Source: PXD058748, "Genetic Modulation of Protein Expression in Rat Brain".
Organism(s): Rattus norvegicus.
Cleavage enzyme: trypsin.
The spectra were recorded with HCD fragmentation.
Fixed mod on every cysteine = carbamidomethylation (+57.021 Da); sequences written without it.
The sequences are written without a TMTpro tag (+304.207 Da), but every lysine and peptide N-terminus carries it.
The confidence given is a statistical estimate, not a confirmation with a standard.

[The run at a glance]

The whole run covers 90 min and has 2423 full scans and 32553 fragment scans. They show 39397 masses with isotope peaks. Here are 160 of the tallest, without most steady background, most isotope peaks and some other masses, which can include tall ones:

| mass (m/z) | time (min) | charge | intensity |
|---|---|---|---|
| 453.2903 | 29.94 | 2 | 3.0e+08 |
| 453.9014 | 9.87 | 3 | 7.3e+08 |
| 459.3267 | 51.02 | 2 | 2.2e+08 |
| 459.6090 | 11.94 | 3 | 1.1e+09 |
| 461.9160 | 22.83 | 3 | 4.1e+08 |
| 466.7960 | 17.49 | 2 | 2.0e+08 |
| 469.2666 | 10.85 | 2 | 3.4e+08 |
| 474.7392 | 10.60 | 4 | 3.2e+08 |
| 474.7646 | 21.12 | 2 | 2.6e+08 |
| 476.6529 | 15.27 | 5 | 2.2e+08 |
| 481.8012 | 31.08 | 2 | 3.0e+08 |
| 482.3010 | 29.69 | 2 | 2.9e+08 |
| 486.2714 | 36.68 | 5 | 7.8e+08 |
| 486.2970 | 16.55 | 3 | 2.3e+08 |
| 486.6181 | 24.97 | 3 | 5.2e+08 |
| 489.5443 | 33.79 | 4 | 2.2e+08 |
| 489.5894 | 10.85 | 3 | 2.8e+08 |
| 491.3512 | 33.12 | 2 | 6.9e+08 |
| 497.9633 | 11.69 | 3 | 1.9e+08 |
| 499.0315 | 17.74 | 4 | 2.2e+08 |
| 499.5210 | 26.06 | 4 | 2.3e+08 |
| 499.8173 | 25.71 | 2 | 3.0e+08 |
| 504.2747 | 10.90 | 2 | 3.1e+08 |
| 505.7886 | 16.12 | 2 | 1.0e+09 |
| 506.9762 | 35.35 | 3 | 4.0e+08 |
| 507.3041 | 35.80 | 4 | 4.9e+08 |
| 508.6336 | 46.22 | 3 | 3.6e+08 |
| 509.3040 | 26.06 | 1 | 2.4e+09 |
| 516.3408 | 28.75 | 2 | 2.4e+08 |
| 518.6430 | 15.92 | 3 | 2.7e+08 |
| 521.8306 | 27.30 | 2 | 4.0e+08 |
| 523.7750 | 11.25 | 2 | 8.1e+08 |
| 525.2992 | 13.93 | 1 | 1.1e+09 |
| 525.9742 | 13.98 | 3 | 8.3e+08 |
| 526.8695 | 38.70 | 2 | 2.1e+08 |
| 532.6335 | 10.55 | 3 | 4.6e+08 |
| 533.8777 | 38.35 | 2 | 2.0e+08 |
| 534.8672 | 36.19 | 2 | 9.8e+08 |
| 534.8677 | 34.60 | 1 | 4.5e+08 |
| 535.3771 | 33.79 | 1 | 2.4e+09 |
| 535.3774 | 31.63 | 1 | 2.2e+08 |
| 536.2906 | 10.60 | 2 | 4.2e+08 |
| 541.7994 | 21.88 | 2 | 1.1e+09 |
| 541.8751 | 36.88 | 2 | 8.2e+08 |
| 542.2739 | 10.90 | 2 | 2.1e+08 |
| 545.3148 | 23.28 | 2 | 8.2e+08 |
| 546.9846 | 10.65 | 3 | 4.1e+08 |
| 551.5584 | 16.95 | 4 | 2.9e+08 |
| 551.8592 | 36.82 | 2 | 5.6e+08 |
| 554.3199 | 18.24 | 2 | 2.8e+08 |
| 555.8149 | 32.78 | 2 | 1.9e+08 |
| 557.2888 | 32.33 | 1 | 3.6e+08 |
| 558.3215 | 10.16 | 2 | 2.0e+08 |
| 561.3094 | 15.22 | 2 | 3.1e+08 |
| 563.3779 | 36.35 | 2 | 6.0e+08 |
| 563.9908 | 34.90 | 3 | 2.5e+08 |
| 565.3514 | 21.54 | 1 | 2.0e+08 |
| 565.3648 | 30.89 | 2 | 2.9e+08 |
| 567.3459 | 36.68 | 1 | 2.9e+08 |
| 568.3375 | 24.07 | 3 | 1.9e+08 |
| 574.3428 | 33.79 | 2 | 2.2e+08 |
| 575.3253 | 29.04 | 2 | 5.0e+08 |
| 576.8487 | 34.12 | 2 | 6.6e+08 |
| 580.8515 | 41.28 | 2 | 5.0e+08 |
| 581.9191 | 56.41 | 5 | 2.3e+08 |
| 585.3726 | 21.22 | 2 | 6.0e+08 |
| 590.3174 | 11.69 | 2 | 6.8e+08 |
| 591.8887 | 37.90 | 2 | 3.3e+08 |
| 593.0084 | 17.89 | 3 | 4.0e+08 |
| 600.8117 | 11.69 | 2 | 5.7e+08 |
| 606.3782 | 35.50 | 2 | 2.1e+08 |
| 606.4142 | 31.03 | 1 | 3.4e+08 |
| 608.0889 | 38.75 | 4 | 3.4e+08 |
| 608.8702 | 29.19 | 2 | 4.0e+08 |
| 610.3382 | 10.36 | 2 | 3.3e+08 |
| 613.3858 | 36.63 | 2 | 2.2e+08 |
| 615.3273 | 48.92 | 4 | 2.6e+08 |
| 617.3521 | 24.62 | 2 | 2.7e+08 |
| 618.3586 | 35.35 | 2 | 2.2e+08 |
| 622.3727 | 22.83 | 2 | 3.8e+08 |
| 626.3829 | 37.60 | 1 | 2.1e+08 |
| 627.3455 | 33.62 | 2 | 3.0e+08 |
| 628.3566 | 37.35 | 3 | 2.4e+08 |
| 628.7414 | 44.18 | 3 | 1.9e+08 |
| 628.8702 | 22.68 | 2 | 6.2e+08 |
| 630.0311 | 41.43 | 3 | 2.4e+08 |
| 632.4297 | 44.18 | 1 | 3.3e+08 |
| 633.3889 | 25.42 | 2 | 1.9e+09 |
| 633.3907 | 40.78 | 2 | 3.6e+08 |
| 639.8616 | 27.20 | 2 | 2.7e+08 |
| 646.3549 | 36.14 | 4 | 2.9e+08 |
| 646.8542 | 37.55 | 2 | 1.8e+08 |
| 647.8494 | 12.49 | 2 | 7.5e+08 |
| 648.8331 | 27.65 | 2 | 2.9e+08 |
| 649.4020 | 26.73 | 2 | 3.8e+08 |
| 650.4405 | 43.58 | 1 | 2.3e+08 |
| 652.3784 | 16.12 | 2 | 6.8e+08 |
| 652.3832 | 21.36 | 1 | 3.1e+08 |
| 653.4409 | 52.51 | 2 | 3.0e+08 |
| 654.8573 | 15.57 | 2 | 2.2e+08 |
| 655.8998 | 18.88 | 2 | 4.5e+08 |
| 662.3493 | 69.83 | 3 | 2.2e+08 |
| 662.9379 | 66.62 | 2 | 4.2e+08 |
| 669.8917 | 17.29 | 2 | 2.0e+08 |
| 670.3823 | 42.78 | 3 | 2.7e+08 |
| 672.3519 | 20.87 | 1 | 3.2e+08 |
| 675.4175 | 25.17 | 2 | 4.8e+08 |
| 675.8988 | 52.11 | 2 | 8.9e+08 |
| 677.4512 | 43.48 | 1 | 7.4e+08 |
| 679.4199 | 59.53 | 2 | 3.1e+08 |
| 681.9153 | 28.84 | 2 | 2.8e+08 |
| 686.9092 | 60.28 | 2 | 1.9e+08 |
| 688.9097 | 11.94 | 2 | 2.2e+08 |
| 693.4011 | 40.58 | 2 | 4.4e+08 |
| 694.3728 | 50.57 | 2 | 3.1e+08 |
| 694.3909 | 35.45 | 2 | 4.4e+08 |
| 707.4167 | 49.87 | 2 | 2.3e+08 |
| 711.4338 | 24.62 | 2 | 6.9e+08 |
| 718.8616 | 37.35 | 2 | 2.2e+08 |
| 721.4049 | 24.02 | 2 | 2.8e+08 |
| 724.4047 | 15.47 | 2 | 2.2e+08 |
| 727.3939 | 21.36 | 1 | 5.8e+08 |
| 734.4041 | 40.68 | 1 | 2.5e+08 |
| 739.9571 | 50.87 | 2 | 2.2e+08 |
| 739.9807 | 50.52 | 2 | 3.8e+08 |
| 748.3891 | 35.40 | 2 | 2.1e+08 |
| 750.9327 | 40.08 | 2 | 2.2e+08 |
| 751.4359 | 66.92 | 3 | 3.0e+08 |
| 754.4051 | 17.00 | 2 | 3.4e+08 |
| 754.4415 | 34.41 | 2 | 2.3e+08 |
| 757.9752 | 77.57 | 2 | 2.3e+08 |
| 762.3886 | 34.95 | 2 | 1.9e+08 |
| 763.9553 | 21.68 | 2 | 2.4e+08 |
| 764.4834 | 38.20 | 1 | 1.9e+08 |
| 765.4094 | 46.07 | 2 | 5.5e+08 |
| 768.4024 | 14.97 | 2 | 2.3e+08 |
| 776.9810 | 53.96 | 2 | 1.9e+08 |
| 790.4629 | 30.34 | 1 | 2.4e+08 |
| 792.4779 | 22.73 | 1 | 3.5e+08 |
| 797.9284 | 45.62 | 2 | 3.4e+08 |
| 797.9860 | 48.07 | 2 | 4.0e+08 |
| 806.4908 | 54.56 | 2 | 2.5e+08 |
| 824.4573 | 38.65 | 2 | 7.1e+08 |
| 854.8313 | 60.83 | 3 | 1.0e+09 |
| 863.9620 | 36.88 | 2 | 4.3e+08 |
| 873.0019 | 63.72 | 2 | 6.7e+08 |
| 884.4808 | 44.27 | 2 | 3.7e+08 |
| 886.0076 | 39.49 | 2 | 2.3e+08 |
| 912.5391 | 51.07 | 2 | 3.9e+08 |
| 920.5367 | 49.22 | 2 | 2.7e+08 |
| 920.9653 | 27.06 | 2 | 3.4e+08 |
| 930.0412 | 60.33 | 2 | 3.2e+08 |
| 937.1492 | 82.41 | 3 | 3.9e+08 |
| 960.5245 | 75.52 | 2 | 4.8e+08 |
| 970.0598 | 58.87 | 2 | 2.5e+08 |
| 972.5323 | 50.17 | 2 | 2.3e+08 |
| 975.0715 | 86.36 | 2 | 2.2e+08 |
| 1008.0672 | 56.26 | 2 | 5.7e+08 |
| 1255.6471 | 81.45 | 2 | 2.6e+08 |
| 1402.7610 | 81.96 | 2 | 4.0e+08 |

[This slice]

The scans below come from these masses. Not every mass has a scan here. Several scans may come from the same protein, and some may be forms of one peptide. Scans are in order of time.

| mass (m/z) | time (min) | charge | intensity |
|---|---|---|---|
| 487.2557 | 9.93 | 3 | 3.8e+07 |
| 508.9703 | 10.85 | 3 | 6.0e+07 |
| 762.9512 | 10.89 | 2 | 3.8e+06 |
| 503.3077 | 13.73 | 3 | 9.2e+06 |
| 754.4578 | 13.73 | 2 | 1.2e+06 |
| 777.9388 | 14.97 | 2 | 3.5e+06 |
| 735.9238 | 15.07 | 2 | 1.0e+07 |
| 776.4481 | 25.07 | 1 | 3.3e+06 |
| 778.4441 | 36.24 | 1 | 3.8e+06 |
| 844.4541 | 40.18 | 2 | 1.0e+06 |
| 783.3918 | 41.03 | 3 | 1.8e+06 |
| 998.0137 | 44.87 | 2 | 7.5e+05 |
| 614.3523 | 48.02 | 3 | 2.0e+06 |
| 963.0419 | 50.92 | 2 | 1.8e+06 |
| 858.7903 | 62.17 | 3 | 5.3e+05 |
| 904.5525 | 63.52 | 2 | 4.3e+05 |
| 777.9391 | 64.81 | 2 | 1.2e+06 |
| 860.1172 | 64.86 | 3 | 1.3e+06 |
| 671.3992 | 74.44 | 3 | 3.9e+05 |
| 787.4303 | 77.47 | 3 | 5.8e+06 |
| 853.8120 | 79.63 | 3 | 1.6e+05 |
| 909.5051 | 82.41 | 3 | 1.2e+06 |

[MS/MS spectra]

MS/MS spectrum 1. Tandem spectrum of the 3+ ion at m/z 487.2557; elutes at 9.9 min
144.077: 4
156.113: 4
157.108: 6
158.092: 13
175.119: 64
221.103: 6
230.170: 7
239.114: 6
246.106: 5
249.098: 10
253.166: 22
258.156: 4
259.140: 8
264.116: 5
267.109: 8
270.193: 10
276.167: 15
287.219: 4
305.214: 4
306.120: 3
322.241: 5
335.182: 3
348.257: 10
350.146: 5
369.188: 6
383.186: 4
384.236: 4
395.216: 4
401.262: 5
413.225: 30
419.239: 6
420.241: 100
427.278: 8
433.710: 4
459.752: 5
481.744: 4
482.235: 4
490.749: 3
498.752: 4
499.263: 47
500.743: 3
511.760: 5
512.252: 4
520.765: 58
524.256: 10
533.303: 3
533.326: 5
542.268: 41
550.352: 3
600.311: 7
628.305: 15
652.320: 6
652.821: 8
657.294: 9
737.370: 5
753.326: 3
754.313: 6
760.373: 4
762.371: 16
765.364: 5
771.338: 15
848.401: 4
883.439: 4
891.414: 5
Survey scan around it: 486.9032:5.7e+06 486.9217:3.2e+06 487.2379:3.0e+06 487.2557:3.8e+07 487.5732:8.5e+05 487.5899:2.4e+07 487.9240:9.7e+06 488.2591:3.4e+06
Candidates: {"DLRNDEHTR": "very high"}
From: Transforming protein RhoA (Rhoa, P61589)
Matched peaks: 175.119 y1 +R, 276.167 y2 +T, 413.225 y3 +H, 542.268 y4 +E, 657.294 y5 +D, 771.338 y6 +N, 520.765 y8++ +LR, 420.241 b1 +D, 533.326 b2 +L, 459.752 b5++ +RND, 157.108 y1-H2O, 158.092 y1-NH3, 258.156 y2-H2O, 259.140 y2-NH3, 395.216 y3-H2O, 524.256 y4-H2O, 753.326 y6-H2O, 754.313 y6-NH3, 511.760 y8-H2O++, 512.252 y8-NH3++, 221.103 internal-HT-H2O, 239.114 internal-HT, 249.098 internal-EH-H2O, 267.109 internal-EH, 270.193 internal-LR, 384.236 internal-LRN, 499.263 internal-LRND, 305.214 cleaved tag

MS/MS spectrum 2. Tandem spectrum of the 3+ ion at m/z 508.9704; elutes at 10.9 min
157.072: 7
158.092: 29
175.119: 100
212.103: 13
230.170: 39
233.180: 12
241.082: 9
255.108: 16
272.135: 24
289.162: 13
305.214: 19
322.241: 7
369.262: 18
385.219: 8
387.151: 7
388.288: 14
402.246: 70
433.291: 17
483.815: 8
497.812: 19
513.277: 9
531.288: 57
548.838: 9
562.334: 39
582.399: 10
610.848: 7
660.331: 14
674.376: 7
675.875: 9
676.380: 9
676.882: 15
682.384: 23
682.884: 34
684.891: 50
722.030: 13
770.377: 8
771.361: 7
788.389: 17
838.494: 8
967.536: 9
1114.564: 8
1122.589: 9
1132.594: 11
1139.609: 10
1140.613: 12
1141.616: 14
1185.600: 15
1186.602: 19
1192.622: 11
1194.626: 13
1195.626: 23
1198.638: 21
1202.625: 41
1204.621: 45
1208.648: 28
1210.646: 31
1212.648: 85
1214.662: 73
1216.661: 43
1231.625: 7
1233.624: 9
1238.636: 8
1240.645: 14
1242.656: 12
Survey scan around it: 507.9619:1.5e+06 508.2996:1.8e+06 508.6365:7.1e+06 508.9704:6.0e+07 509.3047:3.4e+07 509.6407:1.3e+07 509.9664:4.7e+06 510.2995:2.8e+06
Candidates: {"KQEELNR": "very high"}
From: Secretory carrier-associated membrane protein (Scamp3, E9PTW1)
Matched peaks: 175.119 y1 +R, 289.162 y2 +N, 402.246 y3 +L, 531.288 y4 +E, 660.331 y5 +E, 788.389 y6 +Q, 369.262 b1++ +K, 433.291 b2++ +Q, 497.812 b3++ +E, 562.334 b4++ +E, 158.092 y1-NH3, 272.135 y2-NH3, 385.219 y3-NH3, 513.277 y4-H2O, 770.377 y6-H2O, 771.361 y6-NH3, 387.151 internal-QEE, 305.214 cleaved tag

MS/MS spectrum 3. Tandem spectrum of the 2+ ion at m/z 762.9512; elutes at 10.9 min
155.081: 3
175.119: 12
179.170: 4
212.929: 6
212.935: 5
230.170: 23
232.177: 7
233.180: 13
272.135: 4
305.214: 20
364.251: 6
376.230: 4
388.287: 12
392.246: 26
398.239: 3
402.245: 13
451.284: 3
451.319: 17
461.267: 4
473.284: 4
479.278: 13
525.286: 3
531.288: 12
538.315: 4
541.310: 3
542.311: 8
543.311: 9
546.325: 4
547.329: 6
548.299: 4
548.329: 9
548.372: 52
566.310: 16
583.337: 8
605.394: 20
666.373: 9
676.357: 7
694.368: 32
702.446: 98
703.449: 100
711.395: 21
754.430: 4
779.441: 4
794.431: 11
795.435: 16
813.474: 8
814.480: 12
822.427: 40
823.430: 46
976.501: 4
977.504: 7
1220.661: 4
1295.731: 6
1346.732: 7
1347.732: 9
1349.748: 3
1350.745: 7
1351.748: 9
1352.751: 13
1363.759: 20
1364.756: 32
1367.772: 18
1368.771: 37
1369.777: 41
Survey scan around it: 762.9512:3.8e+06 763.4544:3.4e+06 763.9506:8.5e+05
The same neutral mass as scan 2, in a different charge state and at about the same time. Recurring here: scan 2's y1, y3 and y4.
Candidates: {"KQEELNR": "high"}
From: Secretory carrier-associated membrane protein (Scamp3, E9PTW1)
Matched peaks: 175.119 y1 +R, 402.245 y3 +LN, 531.288 y4 +E, 272.135 y2-NH3, 754.430 p-NH3++, 305.214 cleaved tag

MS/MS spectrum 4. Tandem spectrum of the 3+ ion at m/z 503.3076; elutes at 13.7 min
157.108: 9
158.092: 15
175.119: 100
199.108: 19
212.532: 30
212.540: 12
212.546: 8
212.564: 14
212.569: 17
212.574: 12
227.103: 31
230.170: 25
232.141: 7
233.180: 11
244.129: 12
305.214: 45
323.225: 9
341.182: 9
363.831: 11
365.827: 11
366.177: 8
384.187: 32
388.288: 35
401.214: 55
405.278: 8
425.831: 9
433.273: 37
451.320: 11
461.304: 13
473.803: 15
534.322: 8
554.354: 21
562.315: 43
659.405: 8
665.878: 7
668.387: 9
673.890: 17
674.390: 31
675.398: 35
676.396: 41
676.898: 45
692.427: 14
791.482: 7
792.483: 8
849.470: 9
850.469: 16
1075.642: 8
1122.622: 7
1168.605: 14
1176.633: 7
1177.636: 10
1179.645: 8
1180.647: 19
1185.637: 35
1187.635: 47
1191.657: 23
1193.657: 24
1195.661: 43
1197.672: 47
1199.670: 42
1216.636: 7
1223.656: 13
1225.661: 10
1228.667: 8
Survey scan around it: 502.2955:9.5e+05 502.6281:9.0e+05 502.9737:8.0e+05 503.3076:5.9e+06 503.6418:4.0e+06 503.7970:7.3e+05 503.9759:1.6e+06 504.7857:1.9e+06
Candidates: {"QELKPER": "high"}
From: Spectrin, beta, non-erythrocytic 4 (Sptbn4, A0A0G2K677)
Matched peaks: 175.119 y1 +R, 401.214 y3 +PE, 473.803 y5++ +LK, 1075.642 y6 +E, 433.273 b1 +Q, 562.315 b2 +E, 675.398 b3 +L, 554.354 b4++ +K, 157.108 y1-H2O, 158.092 y1-NH3, 384.187 y3-NH3, 405.278 a1, 534.322 a2, 659.405 internal-KPE, 305.214 cleaved tag

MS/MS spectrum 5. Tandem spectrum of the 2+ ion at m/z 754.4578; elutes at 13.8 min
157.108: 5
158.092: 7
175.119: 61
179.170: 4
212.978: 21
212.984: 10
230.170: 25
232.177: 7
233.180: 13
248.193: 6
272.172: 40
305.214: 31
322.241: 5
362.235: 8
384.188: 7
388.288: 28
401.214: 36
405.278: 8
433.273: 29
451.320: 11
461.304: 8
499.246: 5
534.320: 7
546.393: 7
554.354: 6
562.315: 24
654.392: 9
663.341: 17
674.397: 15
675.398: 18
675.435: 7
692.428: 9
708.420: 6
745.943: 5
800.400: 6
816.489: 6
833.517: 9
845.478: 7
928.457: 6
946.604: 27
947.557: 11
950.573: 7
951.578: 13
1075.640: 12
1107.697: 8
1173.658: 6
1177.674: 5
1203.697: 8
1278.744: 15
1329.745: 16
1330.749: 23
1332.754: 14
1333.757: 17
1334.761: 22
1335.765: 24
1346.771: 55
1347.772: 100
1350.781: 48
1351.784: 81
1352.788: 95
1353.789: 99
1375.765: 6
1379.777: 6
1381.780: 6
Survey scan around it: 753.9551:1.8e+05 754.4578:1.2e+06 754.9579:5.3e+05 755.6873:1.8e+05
Same neutral mass as scan 4, in a different charge state and at about the same time. Shared peaks include that scan's b1, b2, b3, b4++, y1, y3 and y6.
Candidates: {"QELKPER": "high"}
From: Spectrin, beta, non-erythrocytic 4 (Sptbn4, A0A0G2K677)
Matched peaks: 175.119 y1 +R, 401.214 y3 +PE, 833.517 y4 +K, 946.604 y5 +L, 1075.640 y6 +E, 433.273 b1 +Q, 562.315 b2 +E, 675.398 b3 +L, 1107.697 b4 +K, 554.354 b4++, 157.108 y1-H2O, 158.092 y1-NH3, 384.188 y3-NH3, 816.489 y4-NH3, 405.278 a1, 534.320 a2, 745.943 p-NH3++, 675.435 internal-ELK, 305.214 cleaved tag

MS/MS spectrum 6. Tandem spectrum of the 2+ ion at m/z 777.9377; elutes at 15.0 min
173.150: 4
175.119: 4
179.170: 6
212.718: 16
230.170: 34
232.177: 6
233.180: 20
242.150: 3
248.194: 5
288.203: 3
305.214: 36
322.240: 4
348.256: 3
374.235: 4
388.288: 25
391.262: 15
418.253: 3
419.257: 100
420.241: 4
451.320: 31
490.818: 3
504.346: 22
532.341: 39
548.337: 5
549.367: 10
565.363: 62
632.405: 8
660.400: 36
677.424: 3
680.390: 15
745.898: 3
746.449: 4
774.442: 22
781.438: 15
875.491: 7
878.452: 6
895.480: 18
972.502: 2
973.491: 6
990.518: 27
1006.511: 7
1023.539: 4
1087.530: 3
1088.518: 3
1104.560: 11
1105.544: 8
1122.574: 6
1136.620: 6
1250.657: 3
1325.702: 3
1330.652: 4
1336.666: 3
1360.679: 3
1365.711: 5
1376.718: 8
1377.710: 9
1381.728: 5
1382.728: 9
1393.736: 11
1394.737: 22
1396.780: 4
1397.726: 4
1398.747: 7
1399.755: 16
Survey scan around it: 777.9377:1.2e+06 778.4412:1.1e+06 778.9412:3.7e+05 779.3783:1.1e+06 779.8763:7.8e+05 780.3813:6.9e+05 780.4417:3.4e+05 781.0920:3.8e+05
Candidates: {"NLQNTDNK": "very high"}
From: BAG cochaperone 2 (Bag2, A0ABK0LSR0)
Matched peaks: 451.320 y1 +K, 565.363 y2 +N, 680.390 y3 +D, 781.438 y4 +T, 895.480 y5 +N, 1023.539 y6 +Q, 1136.620 y7 +L, 419.257 b1 +N, 532.341 b2 +L, 660.400 b3 +Q, 774.442 b4 +N, 875.491 b5 +T, 990.518 b6 +D, 1104.560 b7 +N, 548.337 y2-NH3, 878.452 y5-NH3, 1006.511 y6-NH3, 972.502 b6-H2O, 973.491 b6-NH3, 1087.530 b7-NH3, 391.262 a1, 504.346 a2, 632.405 a3, 746.449 a4, 242.150 internal-LQ, 305.214 cleaved tag

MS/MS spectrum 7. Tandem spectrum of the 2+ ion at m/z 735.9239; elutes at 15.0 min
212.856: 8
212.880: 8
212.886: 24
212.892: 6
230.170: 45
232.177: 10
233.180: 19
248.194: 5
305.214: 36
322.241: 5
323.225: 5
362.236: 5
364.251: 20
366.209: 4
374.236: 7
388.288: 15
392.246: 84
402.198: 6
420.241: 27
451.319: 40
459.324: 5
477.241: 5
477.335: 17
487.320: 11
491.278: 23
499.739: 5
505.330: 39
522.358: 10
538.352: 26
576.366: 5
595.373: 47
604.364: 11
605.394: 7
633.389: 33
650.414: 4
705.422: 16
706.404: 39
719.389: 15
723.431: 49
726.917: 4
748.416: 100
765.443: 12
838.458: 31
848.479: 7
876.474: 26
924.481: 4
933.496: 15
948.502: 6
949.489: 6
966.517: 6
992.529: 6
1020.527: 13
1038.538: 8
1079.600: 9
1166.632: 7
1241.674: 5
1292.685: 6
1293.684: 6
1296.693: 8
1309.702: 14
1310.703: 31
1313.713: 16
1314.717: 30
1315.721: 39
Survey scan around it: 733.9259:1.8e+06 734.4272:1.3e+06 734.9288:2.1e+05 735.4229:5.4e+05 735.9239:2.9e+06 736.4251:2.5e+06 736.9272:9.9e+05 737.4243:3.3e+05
Candidates: {"SLQDQGSK": "very high"}
From: Protein Hook homolog 3 (Hook3, A0A8I5ZWS4)
Matched peaks: 451.319 y1 +K, 538.352 y2 +S, 595.373 y3 +G, 723.431 y4 +Q, 838.458 y5 +D, 966.517 y6 +Q, 1079.600 y7 +L, 392.246 b1 +S, 505.330 b2 +L, 633.389 b3 +Q, 748.416 b4 +D, 876.474 b5 +Q, 933.496 b6 +G, 1020.527 b7 +S, 705.422 y4-H2O, 706.404 y4-NH3, 948.502 y6-H2O, 949.489 y6-NH3, 487.320 b2-H2O, 364.251 a1, 477.335 a2, 605.394 a3, 848.479 a5, 992.529 a7, 726.917 p-H2O++, 305.214 cleaved tag

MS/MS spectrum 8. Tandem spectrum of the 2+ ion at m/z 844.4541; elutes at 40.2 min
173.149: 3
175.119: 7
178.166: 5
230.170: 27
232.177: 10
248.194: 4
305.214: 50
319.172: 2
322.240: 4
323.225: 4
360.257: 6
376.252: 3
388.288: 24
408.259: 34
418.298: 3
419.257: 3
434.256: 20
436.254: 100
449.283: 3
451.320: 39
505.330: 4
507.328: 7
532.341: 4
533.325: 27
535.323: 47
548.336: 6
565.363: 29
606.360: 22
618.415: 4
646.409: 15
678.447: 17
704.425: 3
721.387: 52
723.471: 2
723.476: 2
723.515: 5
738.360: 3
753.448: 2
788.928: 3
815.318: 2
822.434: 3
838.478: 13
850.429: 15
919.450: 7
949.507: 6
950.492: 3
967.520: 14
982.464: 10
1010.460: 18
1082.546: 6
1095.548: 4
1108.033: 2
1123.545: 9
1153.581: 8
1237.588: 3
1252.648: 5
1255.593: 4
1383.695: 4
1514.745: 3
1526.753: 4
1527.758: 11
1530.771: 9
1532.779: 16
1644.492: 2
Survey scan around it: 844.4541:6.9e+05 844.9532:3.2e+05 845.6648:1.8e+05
Candidates: {"MVADECLNK": "very high"}
From: Huntingtin (Htt, P51111)
Matched peaks: 451.320 y1 +K, 565.363 y2 +N, 678.447 y3 +L, 838.478 y4 +C, 967.520 y5 +E, 1082.546 y6 +D, 1153.581 y7 +A, 1252.648 y8 +V, 436.254 b1 +M, 535.323 b2 +V, 606.360 b3 +A, 721.387 b4 +D, 850.429 b5 +E, 1010.460 b6 +C, 1123.545 b7 +L, 1237.588 b8 +N, 548.336 y2-NH3, 949.507 y5-H2O, 950.492 y5-NH3, 408.259 a1, 507.328 a2, 822.434 a5, 982.464 a6, 1095.548 a7, 305.214 cleaved tag

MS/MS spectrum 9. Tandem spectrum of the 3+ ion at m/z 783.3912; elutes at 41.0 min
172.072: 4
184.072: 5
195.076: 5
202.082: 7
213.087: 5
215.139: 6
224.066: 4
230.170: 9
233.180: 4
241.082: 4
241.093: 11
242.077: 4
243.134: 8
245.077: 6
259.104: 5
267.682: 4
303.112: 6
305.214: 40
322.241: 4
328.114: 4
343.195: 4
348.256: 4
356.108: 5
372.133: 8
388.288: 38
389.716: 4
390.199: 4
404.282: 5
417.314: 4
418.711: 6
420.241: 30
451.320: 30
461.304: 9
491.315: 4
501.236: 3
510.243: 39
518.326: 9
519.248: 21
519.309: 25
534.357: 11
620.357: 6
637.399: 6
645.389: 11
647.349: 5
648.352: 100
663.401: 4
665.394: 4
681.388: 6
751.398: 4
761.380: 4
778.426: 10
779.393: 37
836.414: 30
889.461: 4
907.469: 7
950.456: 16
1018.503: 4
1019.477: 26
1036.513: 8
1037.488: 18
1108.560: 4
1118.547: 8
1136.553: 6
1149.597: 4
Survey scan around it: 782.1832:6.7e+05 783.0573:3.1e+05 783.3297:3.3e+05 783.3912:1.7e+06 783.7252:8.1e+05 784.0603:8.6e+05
Candidates: {"DVEMGNSVIEENEM[+15.9949]K": "very high"}
From: Excitatory amino acid transporter 1 (Slc1a3, P24942)
Matched peaks: 451.320 y1 +K, 420.241 b1 +D, 519.309 b2 +V, 648.352 b3 +E, 779.393 b4 +M, 836.414 b5 +G, 950.456 b6 +N, 1037.488 b7 +S, 1136.553 b8 +V, 534.357 y2-CH4SO, 663.401 y3-CH4SO, 761.380 b4-H2O, 1019.477 b7-H2O, 1118.547 b8-H2O, 491.315 a2, 620.357 a3, 751.398 a4, 1108.560 a8, 172.072 internal-GN, 184.072 internal-NS-H2O, 202.082 internal-NS, 215.139 internal-IE-CO, 241.093 internal-GNS-H2O, 243.134 internal-IE, 259.104 internal-GNS, 303.112 internal-MGN, 305.214 cleaved tag

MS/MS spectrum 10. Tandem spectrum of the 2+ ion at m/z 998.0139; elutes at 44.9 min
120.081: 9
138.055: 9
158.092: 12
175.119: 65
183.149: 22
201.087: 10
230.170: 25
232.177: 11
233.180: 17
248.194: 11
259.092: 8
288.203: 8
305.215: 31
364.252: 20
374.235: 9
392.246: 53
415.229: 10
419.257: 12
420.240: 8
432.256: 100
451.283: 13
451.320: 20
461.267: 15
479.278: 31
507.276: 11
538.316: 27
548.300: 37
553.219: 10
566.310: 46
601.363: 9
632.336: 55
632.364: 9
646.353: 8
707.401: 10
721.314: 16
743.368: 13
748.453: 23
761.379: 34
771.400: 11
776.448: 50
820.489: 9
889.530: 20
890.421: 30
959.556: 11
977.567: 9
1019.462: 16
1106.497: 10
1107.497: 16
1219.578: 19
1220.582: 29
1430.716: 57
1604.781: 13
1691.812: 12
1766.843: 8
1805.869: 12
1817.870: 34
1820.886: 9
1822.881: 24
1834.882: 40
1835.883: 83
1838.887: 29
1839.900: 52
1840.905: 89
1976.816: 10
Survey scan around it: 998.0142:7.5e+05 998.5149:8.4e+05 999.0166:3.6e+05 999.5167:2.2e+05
Candidates: {"SSSPILSEEEAEGSLR": "very high"}
From: Phosphatase and actin regulator 4 (Phactr4, A0A8I6AQY6)
Matched peaks: 175.119 y1 +R, 288.203 y2 +L, 432.256 y4 +GS, 632.336 y6 +AE, 761.379 y7 +E, 890.421 y8 +E, 1019.462 y9 +E, 1106.497 y10 +S, 1219.578 y11 +L, 392.246 b1 +S, 479.278 b2 +S, 566.310 b3 +S, 776.448 b5 +PI, 889.530 b6 +L, 158.092 y1-NH3, 415.229 y4-NH3, 743.368 y7-H2O, 461.267 b2-H2O, 548.300 b3-H2O, 364.252 a1, 451.283 a2, 538.316 a3, 748.453 a5, 201.087 internal-EA, 259.092 internal-EE, 305.215 cleaved tag

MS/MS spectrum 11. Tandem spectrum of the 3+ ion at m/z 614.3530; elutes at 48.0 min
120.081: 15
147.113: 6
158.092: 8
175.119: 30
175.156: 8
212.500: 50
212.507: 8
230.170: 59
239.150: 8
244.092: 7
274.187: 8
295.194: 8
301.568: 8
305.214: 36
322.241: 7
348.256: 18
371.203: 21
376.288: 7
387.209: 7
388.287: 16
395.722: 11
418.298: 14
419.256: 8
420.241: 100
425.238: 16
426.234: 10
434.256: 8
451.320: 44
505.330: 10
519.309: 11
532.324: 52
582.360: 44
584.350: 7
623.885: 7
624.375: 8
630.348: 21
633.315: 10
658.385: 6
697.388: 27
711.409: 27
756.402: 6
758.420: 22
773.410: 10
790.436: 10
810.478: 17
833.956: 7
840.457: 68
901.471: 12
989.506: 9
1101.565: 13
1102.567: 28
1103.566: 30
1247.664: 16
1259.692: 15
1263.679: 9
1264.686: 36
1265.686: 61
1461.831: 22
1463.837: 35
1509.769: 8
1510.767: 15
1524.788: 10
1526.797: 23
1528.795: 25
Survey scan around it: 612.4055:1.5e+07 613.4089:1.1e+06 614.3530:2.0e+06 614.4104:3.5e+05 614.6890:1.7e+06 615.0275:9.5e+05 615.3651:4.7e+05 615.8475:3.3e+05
Candidates: {"DVRDQLIDMK": "very high"}
From: Fibrinogen alpha chain (Fga, P06399)
Matched peaks: 451.320 y1 +K, 582.360 y2 +M, 697.388 y3 +D, 810.478 y4 +I, 711.409 y9++, 420.241 b1 +D, 519.309 b2 +V, 790.436 b4 +RD, 395.722 b4++, 1259.692 b8, 630.348 b8++, 658.385 b3-NH3, 773.410 b4-NH3, 387.209 b4-NH3++, 901.471 b5-NH3, 371.203 internal-VRD, 305.214 cleaved tag

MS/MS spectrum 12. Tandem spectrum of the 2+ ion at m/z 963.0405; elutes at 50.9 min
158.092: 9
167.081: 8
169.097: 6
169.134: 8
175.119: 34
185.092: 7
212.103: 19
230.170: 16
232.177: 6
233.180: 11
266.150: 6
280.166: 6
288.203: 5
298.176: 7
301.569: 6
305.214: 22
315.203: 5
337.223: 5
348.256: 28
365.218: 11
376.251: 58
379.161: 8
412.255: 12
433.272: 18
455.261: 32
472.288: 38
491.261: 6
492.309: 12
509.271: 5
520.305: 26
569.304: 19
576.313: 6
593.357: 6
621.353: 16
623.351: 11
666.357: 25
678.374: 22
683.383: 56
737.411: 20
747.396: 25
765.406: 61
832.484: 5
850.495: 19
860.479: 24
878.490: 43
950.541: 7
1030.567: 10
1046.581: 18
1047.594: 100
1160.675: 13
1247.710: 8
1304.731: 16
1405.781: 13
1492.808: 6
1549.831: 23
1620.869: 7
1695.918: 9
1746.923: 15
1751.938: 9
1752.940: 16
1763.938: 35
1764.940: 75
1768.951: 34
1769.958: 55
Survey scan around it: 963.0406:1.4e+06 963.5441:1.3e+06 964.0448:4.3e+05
Candidates: {"AGSTGSLPAPVPNPSLR": "very high"}
From: SURP and G-patch domain-containing protein 1 (Sugp1, Q68FU8)
Matched peaks: 175.119 y1 +R, 288.203 y2 +L, 472.288 y4 +PS, 683.383 y6 +PN, 950.541 y9 +APV, 1047.594 y10 +P, 1160.675 y11 +L, 1247.710 y12 +S, 1304.731 y13 +G, 1405.781 y14 +T, 1492.808 y15 +S, 1549.831 y16 +G, 376.251 b1 +A, 433.272 b2 +G, 520.305 b3 +S, 621.353 b4 +T, 678.374 b5 +G, 765.406 b6 +S, 878.490 b7 +L, 1046.581 b9 +PA, 158.092 y1-NH3, 455.261 y4-NH3, 569.304 y5-NH3, 666.357 y6-NH3, 1030.567 y10-NH3, 747.396 b6-H2O, 860.479 b7-H2O, 1620.869 b15-NH3, 348.256 a1, 492.309 a3, 593.357 a4, 737.411 a6, 850.495 a7, 167.081 internal-PS-H2O, 169.097 internal-PA, 185.092 internal-PS, 212.103 internal-PN, 266.150 internal-PAP, 280.166 internal-SLP-H2O, 298.176 internal-SLP, 365.218 internal-PAPV, 509.271 internal-PNPSL, 576.313 internal-PAPVPN, 305.214 cleaved tag

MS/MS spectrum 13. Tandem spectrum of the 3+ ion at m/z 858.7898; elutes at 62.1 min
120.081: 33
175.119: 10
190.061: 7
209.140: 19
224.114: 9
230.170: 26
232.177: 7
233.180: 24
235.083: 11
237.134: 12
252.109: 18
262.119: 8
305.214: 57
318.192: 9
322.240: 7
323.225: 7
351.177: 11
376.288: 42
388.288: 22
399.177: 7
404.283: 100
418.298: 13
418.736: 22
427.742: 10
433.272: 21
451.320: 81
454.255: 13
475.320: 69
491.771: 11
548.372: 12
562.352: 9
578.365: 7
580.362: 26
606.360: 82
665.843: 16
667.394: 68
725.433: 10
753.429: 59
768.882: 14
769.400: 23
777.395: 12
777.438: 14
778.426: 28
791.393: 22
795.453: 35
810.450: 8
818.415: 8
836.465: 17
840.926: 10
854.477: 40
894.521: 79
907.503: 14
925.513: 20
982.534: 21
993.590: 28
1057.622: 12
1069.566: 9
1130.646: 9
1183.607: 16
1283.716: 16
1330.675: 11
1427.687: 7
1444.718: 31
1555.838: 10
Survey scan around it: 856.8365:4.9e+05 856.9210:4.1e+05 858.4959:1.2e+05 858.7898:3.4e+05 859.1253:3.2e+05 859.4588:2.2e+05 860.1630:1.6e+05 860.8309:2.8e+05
Candidates: {"VAMFTAGSNFNHVVQSEK": "very high"}
From: Protein-S-isoprenylcysteine O-methyltransferase (Icmt, Q9WVM4)
Matched peaks: 451.320 y1 +K, 580.362 y2 +E, 667.394 y3 +S, 795.453 y4 +Q, 894.521 y5 +V, 993.590 y6 +V, 1130.646 y7 +H, 404.283 b1 +V, 475.320 b2 +A, 606.360 b3 +M, 753.429 b4 +F, 854.477 b5 +T, 925.513 b6 +A, 982.534 b7 +G, 1069.566 b8 +S, 1183.607 b9 +N, 1330.675 b10 +F, 1444.718 b11 +N, 791.393 b12++ +H, 840.926 b13++ +V, 562.352 y2-H2O, 777.438 y4-H2O, 778.426 y4-NH3, 836.465 b5-H2O, 907.503 b6-H2O, 1427.687 b11-NH3, 376.288 a1, 578.365 a3, 725.433 a4, 209.140 internal-HV-CO, 224.114 internal-NH-CO, 237.134 internal-HV, 252.109 internal-NH, 262.119 internal-NF, 351.177 internal-NHV, 399.177 internal-FNH, 120.081 imm. F, 305.214 cleaved tag

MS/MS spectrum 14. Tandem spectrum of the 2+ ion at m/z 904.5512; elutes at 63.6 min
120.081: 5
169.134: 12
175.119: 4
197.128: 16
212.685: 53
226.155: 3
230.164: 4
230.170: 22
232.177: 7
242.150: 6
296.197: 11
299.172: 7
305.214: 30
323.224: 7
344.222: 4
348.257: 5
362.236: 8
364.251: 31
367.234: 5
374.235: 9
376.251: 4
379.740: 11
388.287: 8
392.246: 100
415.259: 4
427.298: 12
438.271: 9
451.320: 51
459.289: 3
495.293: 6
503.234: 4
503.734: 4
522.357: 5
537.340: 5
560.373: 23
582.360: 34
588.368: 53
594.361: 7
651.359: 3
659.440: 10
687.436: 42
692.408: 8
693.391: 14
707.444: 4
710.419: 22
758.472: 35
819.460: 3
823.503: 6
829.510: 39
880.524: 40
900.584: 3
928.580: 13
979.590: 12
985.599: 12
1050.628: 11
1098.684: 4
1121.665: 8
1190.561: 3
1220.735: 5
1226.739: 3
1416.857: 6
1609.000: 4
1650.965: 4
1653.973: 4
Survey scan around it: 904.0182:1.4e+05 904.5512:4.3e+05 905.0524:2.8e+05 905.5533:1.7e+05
Candidates: {"SPVVAAVGIQMK": "very high"}
From: Voltage-dependent calcium channel subunit alpha-2/delta-3 (Cacna2d3, Q8CFG5)
Matched peaks: 451.320 y1 +K, 582.360 y2 +M, 710.419 y3 +Q, 823.503 y4 +I, 880.524 y5 +G, 979.590 y6 +V, 1050.628 y7 +A, 1121.665 y8 +A, 1220.735 y9 +V, 1416.857 y11 +PV, 392.246 b1 +S, 588.368 b3 +PV, 687.436 b4 +V, 758.472 b5 +A, 829.510 b6 +A, 928.580 b7 +V, 985.599 b8 +G, 1098.684 b9 +I, 1226.739 b10 +Q, 692.408 y3-H2O, 693.391 y3-NH3, 364.251 a1, 560.373 a3, 659.440 a4, 900.584 a7, 169.134 internal-PV-CO, 197.128 internal-PV, 242.150 internal-IQ, 296.197 internal-PVV, 299.172 internal-GIQ, 367.234 internal-PVVA, 438.271 internal-PVVAA, 537.340 internal-PVVAAV, 305.214 cleaved tag

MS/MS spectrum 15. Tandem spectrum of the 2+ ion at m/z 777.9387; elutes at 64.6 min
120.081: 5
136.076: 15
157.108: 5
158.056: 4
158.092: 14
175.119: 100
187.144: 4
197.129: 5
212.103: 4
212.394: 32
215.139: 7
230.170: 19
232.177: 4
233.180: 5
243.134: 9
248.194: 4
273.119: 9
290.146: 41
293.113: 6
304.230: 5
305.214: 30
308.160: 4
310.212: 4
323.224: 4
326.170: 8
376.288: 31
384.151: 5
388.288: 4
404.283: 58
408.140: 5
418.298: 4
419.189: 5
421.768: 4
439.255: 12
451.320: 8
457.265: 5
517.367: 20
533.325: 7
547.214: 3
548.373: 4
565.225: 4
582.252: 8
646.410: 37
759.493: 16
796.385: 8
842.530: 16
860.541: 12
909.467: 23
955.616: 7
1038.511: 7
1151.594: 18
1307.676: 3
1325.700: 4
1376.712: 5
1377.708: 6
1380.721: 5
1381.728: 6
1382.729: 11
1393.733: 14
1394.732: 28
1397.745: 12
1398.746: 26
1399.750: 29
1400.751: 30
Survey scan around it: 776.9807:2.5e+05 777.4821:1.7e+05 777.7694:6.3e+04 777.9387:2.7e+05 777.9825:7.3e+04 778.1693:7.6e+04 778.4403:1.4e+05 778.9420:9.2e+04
Candidates: {"VIEITIYEDR": "very high"}
From: Golgin subfamily A member 7 (Golga7, Q6AYQ1)
Matched peaks: 175.119 y1 +R, 290.146 y2 +D, 419.189 y3 +E, 582.252 y4 +Y, 796.385 y6 +TI, 909.467 y7 +I, 1038.511 y8 +E, 1151.594 y9 +I, 404.283 b1 +V, 517.367 b2 +I, 646.410 b3 +E, 759.493 b4 +I, 860.541 b5 +T, 157.108 y1-H2O, 158.092 y1-NH3, 273.119 y2-NH3, 565.225 y4-NH3, 842.530 b5-H2O, 955.616 b6-H2O, 376.288 a1, 187.144 internal-IT-CO, 197.129 internal-IT-H2O, 215.139 internal-IT, 243.134 internal-IE, 293.113 internal-YE, 408.140 internal-YED, 457.265 internal-IEIT, 136.076 imm. Y, 305.214 cleaved tag

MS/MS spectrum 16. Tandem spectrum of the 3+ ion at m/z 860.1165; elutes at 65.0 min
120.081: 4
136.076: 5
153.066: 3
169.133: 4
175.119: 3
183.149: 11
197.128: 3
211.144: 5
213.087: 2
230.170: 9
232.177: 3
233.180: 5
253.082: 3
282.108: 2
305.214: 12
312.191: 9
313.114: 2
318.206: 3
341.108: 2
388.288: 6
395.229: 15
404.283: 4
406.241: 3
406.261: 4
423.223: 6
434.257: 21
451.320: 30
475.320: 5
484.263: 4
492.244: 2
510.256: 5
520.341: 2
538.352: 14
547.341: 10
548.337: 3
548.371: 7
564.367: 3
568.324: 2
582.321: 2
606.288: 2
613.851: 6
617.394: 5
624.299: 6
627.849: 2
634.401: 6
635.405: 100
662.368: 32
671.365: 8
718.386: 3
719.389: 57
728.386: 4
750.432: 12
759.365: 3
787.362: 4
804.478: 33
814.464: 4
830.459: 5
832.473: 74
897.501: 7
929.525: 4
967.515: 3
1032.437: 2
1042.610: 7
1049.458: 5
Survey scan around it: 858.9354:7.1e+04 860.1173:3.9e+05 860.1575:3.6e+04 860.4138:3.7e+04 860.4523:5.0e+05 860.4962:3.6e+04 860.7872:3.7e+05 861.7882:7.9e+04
Candidates: {"ELNGLPIM[+15.9949]ESNYFDPSK": "high"}
From: NADH dehydrogenase [ubiquinone] 1 beta subcomplex subunit 11, mitochondrial (Ndufb11, A6JZT7)
Matched peaks: 451.320 y1 +K, 538.352 y2 +S, 635.405 y3 +P, 318.206 y3++, 750.432 y4 +D, 897.501 y5 +F, 434.257 b1 +E, 547.341 b2 +L, 520.341 y2-H2O, 617.394 y3-H2O, 814.464 b5-NH3, 406.261 a1, 120.081 imm. F, 136.076 imm. Y, 305.214 cleaved tag

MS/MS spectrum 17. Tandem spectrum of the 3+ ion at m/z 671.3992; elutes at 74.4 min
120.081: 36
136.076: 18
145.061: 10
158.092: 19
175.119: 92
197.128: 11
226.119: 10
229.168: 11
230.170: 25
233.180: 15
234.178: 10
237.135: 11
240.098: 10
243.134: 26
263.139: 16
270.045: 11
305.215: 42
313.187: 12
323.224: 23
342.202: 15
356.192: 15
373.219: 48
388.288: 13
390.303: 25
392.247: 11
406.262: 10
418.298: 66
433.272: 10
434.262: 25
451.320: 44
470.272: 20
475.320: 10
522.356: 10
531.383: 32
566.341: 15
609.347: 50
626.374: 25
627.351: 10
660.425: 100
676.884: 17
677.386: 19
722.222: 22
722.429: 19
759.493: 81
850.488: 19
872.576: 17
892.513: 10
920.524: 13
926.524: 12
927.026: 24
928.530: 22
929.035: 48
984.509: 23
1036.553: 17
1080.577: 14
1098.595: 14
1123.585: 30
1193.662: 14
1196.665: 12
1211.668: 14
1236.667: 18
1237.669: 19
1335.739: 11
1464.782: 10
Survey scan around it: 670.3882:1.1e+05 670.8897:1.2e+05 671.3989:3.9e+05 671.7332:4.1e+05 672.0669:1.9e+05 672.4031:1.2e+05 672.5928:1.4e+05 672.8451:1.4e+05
Candidates: {"LLEVLSGEQLPRPTR": "very high"}
From: Spectrin, beta, non-erythrocytic 4 (Sptbn4, A0A0G2K677)
Matched peaks: 175.119 y1 +R, 373.219 y3 +PT, 626.374 y5 +PR, 434.262 y7++ +QL, 627.351 y11++, 676.884 y12++ +V, 418.298 b1 +L, 531.383 b2 +L, 660.425 b3 +E, 759.493 b4 +V, 872.576 b5 +L, 158.092 y1-NH3, 356.192 y3-NH3, 609.347 y5-NH3, 722.429 y6-NH3, 850.488 y7-NH3, 1036.553 y9-NH3, 1123.585 y10-NH3, 1236.667 y11-NH3, 1335.739 y12-NH3, 1464.782 y13-NH3, 390.303 a1, 145.061 internal-SG, 243.134 internal-LE, 342.202 internal-LEV, 305.215 cleaved tag, 677.386 y12++ 13C, 1237.669 y11-NH3 13C

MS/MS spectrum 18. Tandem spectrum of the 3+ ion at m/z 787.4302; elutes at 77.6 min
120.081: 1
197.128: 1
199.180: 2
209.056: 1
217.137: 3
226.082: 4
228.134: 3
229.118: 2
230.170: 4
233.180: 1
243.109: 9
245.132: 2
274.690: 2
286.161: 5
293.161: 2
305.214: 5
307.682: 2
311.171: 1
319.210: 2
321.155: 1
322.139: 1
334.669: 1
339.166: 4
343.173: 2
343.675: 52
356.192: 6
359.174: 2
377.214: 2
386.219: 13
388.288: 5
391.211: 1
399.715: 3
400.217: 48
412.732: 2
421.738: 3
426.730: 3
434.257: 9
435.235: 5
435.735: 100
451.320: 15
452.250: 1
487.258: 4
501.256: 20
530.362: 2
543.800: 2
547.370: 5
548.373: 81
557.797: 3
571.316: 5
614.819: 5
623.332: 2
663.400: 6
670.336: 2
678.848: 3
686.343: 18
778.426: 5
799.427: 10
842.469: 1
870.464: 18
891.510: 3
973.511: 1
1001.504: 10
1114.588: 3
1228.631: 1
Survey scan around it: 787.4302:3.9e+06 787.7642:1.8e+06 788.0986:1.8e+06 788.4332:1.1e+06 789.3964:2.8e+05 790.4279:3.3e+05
Candidates: {"EHDLAMINQLLDDPK": "very high"}
From: Interactor protein for cytohesin exchange factors 1 (Ipcef1, Q80VL0)
Matched peaks: 451.320 y1 +K, 548.373 y2 +P, 274.690 y2++, 663.400 y3 +D, 778.426 y4 +D, 891.510 y5 +L, 434.257 b1 +E, 571.316 b2 +H, 286.161 b2++, 686.343 b3 +D, 343.675 b3++, 799.427 b4 +L, 400.217 b4++, 870.464 b5 +A, 435.735 b5++, 1001.504 b6 +M, 501.256 b6++, 1114.588 b7 +I, 557.797 b7++, 1228.631 b8 +N, 614.819 b8++, 678.848 b9++ +Q, 530.362 y2-H2O, 334.669 b3-H2O++, 391.211 b4-H2O++, 426.730 b5-H2O++, 670.336 b9-NH3++, 842.469 a5, 973.511 a6, 217.137 internal-MI-CO, 228.134 internal-IN, 229.118 internal-DL, 243.109 internal-NQ, 245.132 internal-MI, 356.192 internal-INQ, 359.174 internal-MIN, 305.214 cleaved tag

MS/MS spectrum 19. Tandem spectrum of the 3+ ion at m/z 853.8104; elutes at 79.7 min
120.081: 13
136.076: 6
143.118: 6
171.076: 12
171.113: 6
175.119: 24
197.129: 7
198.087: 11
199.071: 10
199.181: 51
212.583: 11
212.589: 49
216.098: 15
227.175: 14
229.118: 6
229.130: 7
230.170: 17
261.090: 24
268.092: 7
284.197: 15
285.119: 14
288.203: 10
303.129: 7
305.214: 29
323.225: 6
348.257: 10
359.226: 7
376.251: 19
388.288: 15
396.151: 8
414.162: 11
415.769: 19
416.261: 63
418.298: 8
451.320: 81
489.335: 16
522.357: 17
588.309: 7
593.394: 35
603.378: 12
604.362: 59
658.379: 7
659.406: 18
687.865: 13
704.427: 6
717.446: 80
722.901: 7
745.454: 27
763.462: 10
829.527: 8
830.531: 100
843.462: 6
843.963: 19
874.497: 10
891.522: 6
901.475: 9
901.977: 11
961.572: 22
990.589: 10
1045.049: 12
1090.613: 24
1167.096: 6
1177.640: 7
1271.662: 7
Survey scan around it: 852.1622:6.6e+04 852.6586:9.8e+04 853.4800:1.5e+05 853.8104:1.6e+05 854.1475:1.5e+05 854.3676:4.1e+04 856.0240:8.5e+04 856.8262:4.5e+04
Candidates: {"ALDLLMESNTIVQSM[+15.9949]AAK": "high"}
From: Glycine C-acetyltransferase (Gcat, A0A0G2K2Q2)
Matched peaks: 451.320 y1 +K, 522.357 y2 +A, 593.394 y3 +A, 376.251 b1 +A, 489.335 b2 +L, 604.362 b3 +D, 717.446 b4 +L, 830.531 b5 +L, 961.572 b6 +M, 1090.613 b7 +E, 1177.640 b8 +S, 763.462 y5-CH4SO, 891.522 y6-CH4SO, 990.589 y7-CH4SO, 348.257 a1, 285.119 internal-SNT-H2O, 303.129 internal-SNT, 305.214 cleaved tag

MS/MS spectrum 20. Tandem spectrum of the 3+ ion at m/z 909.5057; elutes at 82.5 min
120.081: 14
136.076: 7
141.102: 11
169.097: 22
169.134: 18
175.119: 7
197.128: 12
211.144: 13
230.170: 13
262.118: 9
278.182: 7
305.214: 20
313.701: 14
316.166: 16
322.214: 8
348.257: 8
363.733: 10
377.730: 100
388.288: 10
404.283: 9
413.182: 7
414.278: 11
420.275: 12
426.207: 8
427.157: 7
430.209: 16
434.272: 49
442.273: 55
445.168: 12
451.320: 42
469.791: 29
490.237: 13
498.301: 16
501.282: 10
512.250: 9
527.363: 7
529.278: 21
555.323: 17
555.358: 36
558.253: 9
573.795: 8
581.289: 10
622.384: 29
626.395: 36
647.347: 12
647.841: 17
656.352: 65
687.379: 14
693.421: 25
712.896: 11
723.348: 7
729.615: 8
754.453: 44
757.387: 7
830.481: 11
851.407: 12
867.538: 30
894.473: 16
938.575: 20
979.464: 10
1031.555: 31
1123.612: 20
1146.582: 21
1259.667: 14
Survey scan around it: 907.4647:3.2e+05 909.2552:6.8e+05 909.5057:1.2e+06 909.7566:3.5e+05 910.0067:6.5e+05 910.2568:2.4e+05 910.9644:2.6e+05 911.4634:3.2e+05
Candidates: {"TDSDQQISILVVPPLEPGTASVR": "high"}
From: Rab proteins geranylgeranyltransferase component A (Chml, A0A8I6AAJ7)
Matched peaks: 175.119 y1 +R, 687.379 y7, 1123.612 y11, 723.348 b4, 851.407 b5 +Q, 979.464 b6 +Q, 305.214 cleaved tag

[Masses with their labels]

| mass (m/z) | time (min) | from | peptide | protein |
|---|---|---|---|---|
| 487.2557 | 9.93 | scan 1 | DLRNDEHTR | Rhoa |
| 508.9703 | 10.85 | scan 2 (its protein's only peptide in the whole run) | KQEELNR | Scamp3 (rests on one peptide) |
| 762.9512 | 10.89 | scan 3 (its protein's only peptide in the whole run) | KQEELNR | Scamp3 (rests on one peptide) |
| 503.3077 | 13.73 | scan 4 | QELKPER | Sptbn4 |
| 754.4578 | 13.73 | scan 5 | QELKPER | Sptbn4 |
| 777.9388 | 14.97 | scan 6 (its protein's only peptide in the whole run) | NLQNTDNK | Bag2 (rests on one peptide) |
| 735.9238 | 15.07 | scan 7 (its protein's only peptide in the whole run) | SLQDQGSK | Hook3 (rests on one peptide) |
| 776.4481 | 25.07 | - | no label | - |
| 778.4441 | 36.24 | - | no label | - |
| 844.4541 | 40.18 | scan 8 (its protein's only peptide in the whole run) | MVADECLNK | Htt (rests on one peptide) |
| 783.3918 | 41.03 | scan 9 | DVEMGNSVIEENEM[+15.9949]K | Slc1a3 |
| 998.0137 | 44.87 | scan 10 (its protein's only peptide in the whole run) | SSSPILSEEEAEGSLR | Phactr4 (rests on one peptide) |
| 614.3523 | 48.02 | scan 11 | DVRDQLIDMK | Fga |
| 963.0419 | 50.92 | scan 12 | AGSTGSLPAPVPNPSLR | Sugp1 |
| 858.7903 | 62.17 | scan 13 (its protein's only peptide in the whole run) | VAMFTAGSNFNHVVQSEK | Icmt (rests on one peptide) |
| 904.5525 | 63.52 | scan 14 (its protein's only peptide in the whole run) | SPVVAAVGIQMK | Cacna2d3 (rests on one peptide) |
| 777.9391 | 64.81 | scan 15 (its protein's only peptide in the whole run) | VIEITIYEDR | Golga7 (rests on one peptide) |
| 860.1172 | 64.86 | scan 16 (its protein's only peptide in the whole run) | ELNGLPIM[+15.9949]ESNYFDPSK | Ndufb11 (rests on one peptide) |
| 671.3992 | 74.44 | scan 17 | LLEVLSGEQLPRPTR | Sptbn4 |
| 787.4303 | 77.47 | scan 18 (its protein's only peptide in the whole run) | EHDLAMINQLLDDPK | Ipcef1 (rests on one peptide) |
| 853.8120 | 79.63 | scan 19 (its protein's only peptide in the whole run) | ALDLLMESNTIVQSM[+15.9949]AAK | Gcat (rests on one peptide) |
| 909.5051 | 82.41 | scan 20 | TDSDQQISILVVPPLEPGTASVR | Chml |

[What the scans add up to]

- Scans 4, 5 and 17: 2 peptides of Spectrin, beta, non-erythrocytic 4 (Sptbn4, A0A0G2K677). These scans cover residues 147-161 and 2225-2231 of its 2609 residues.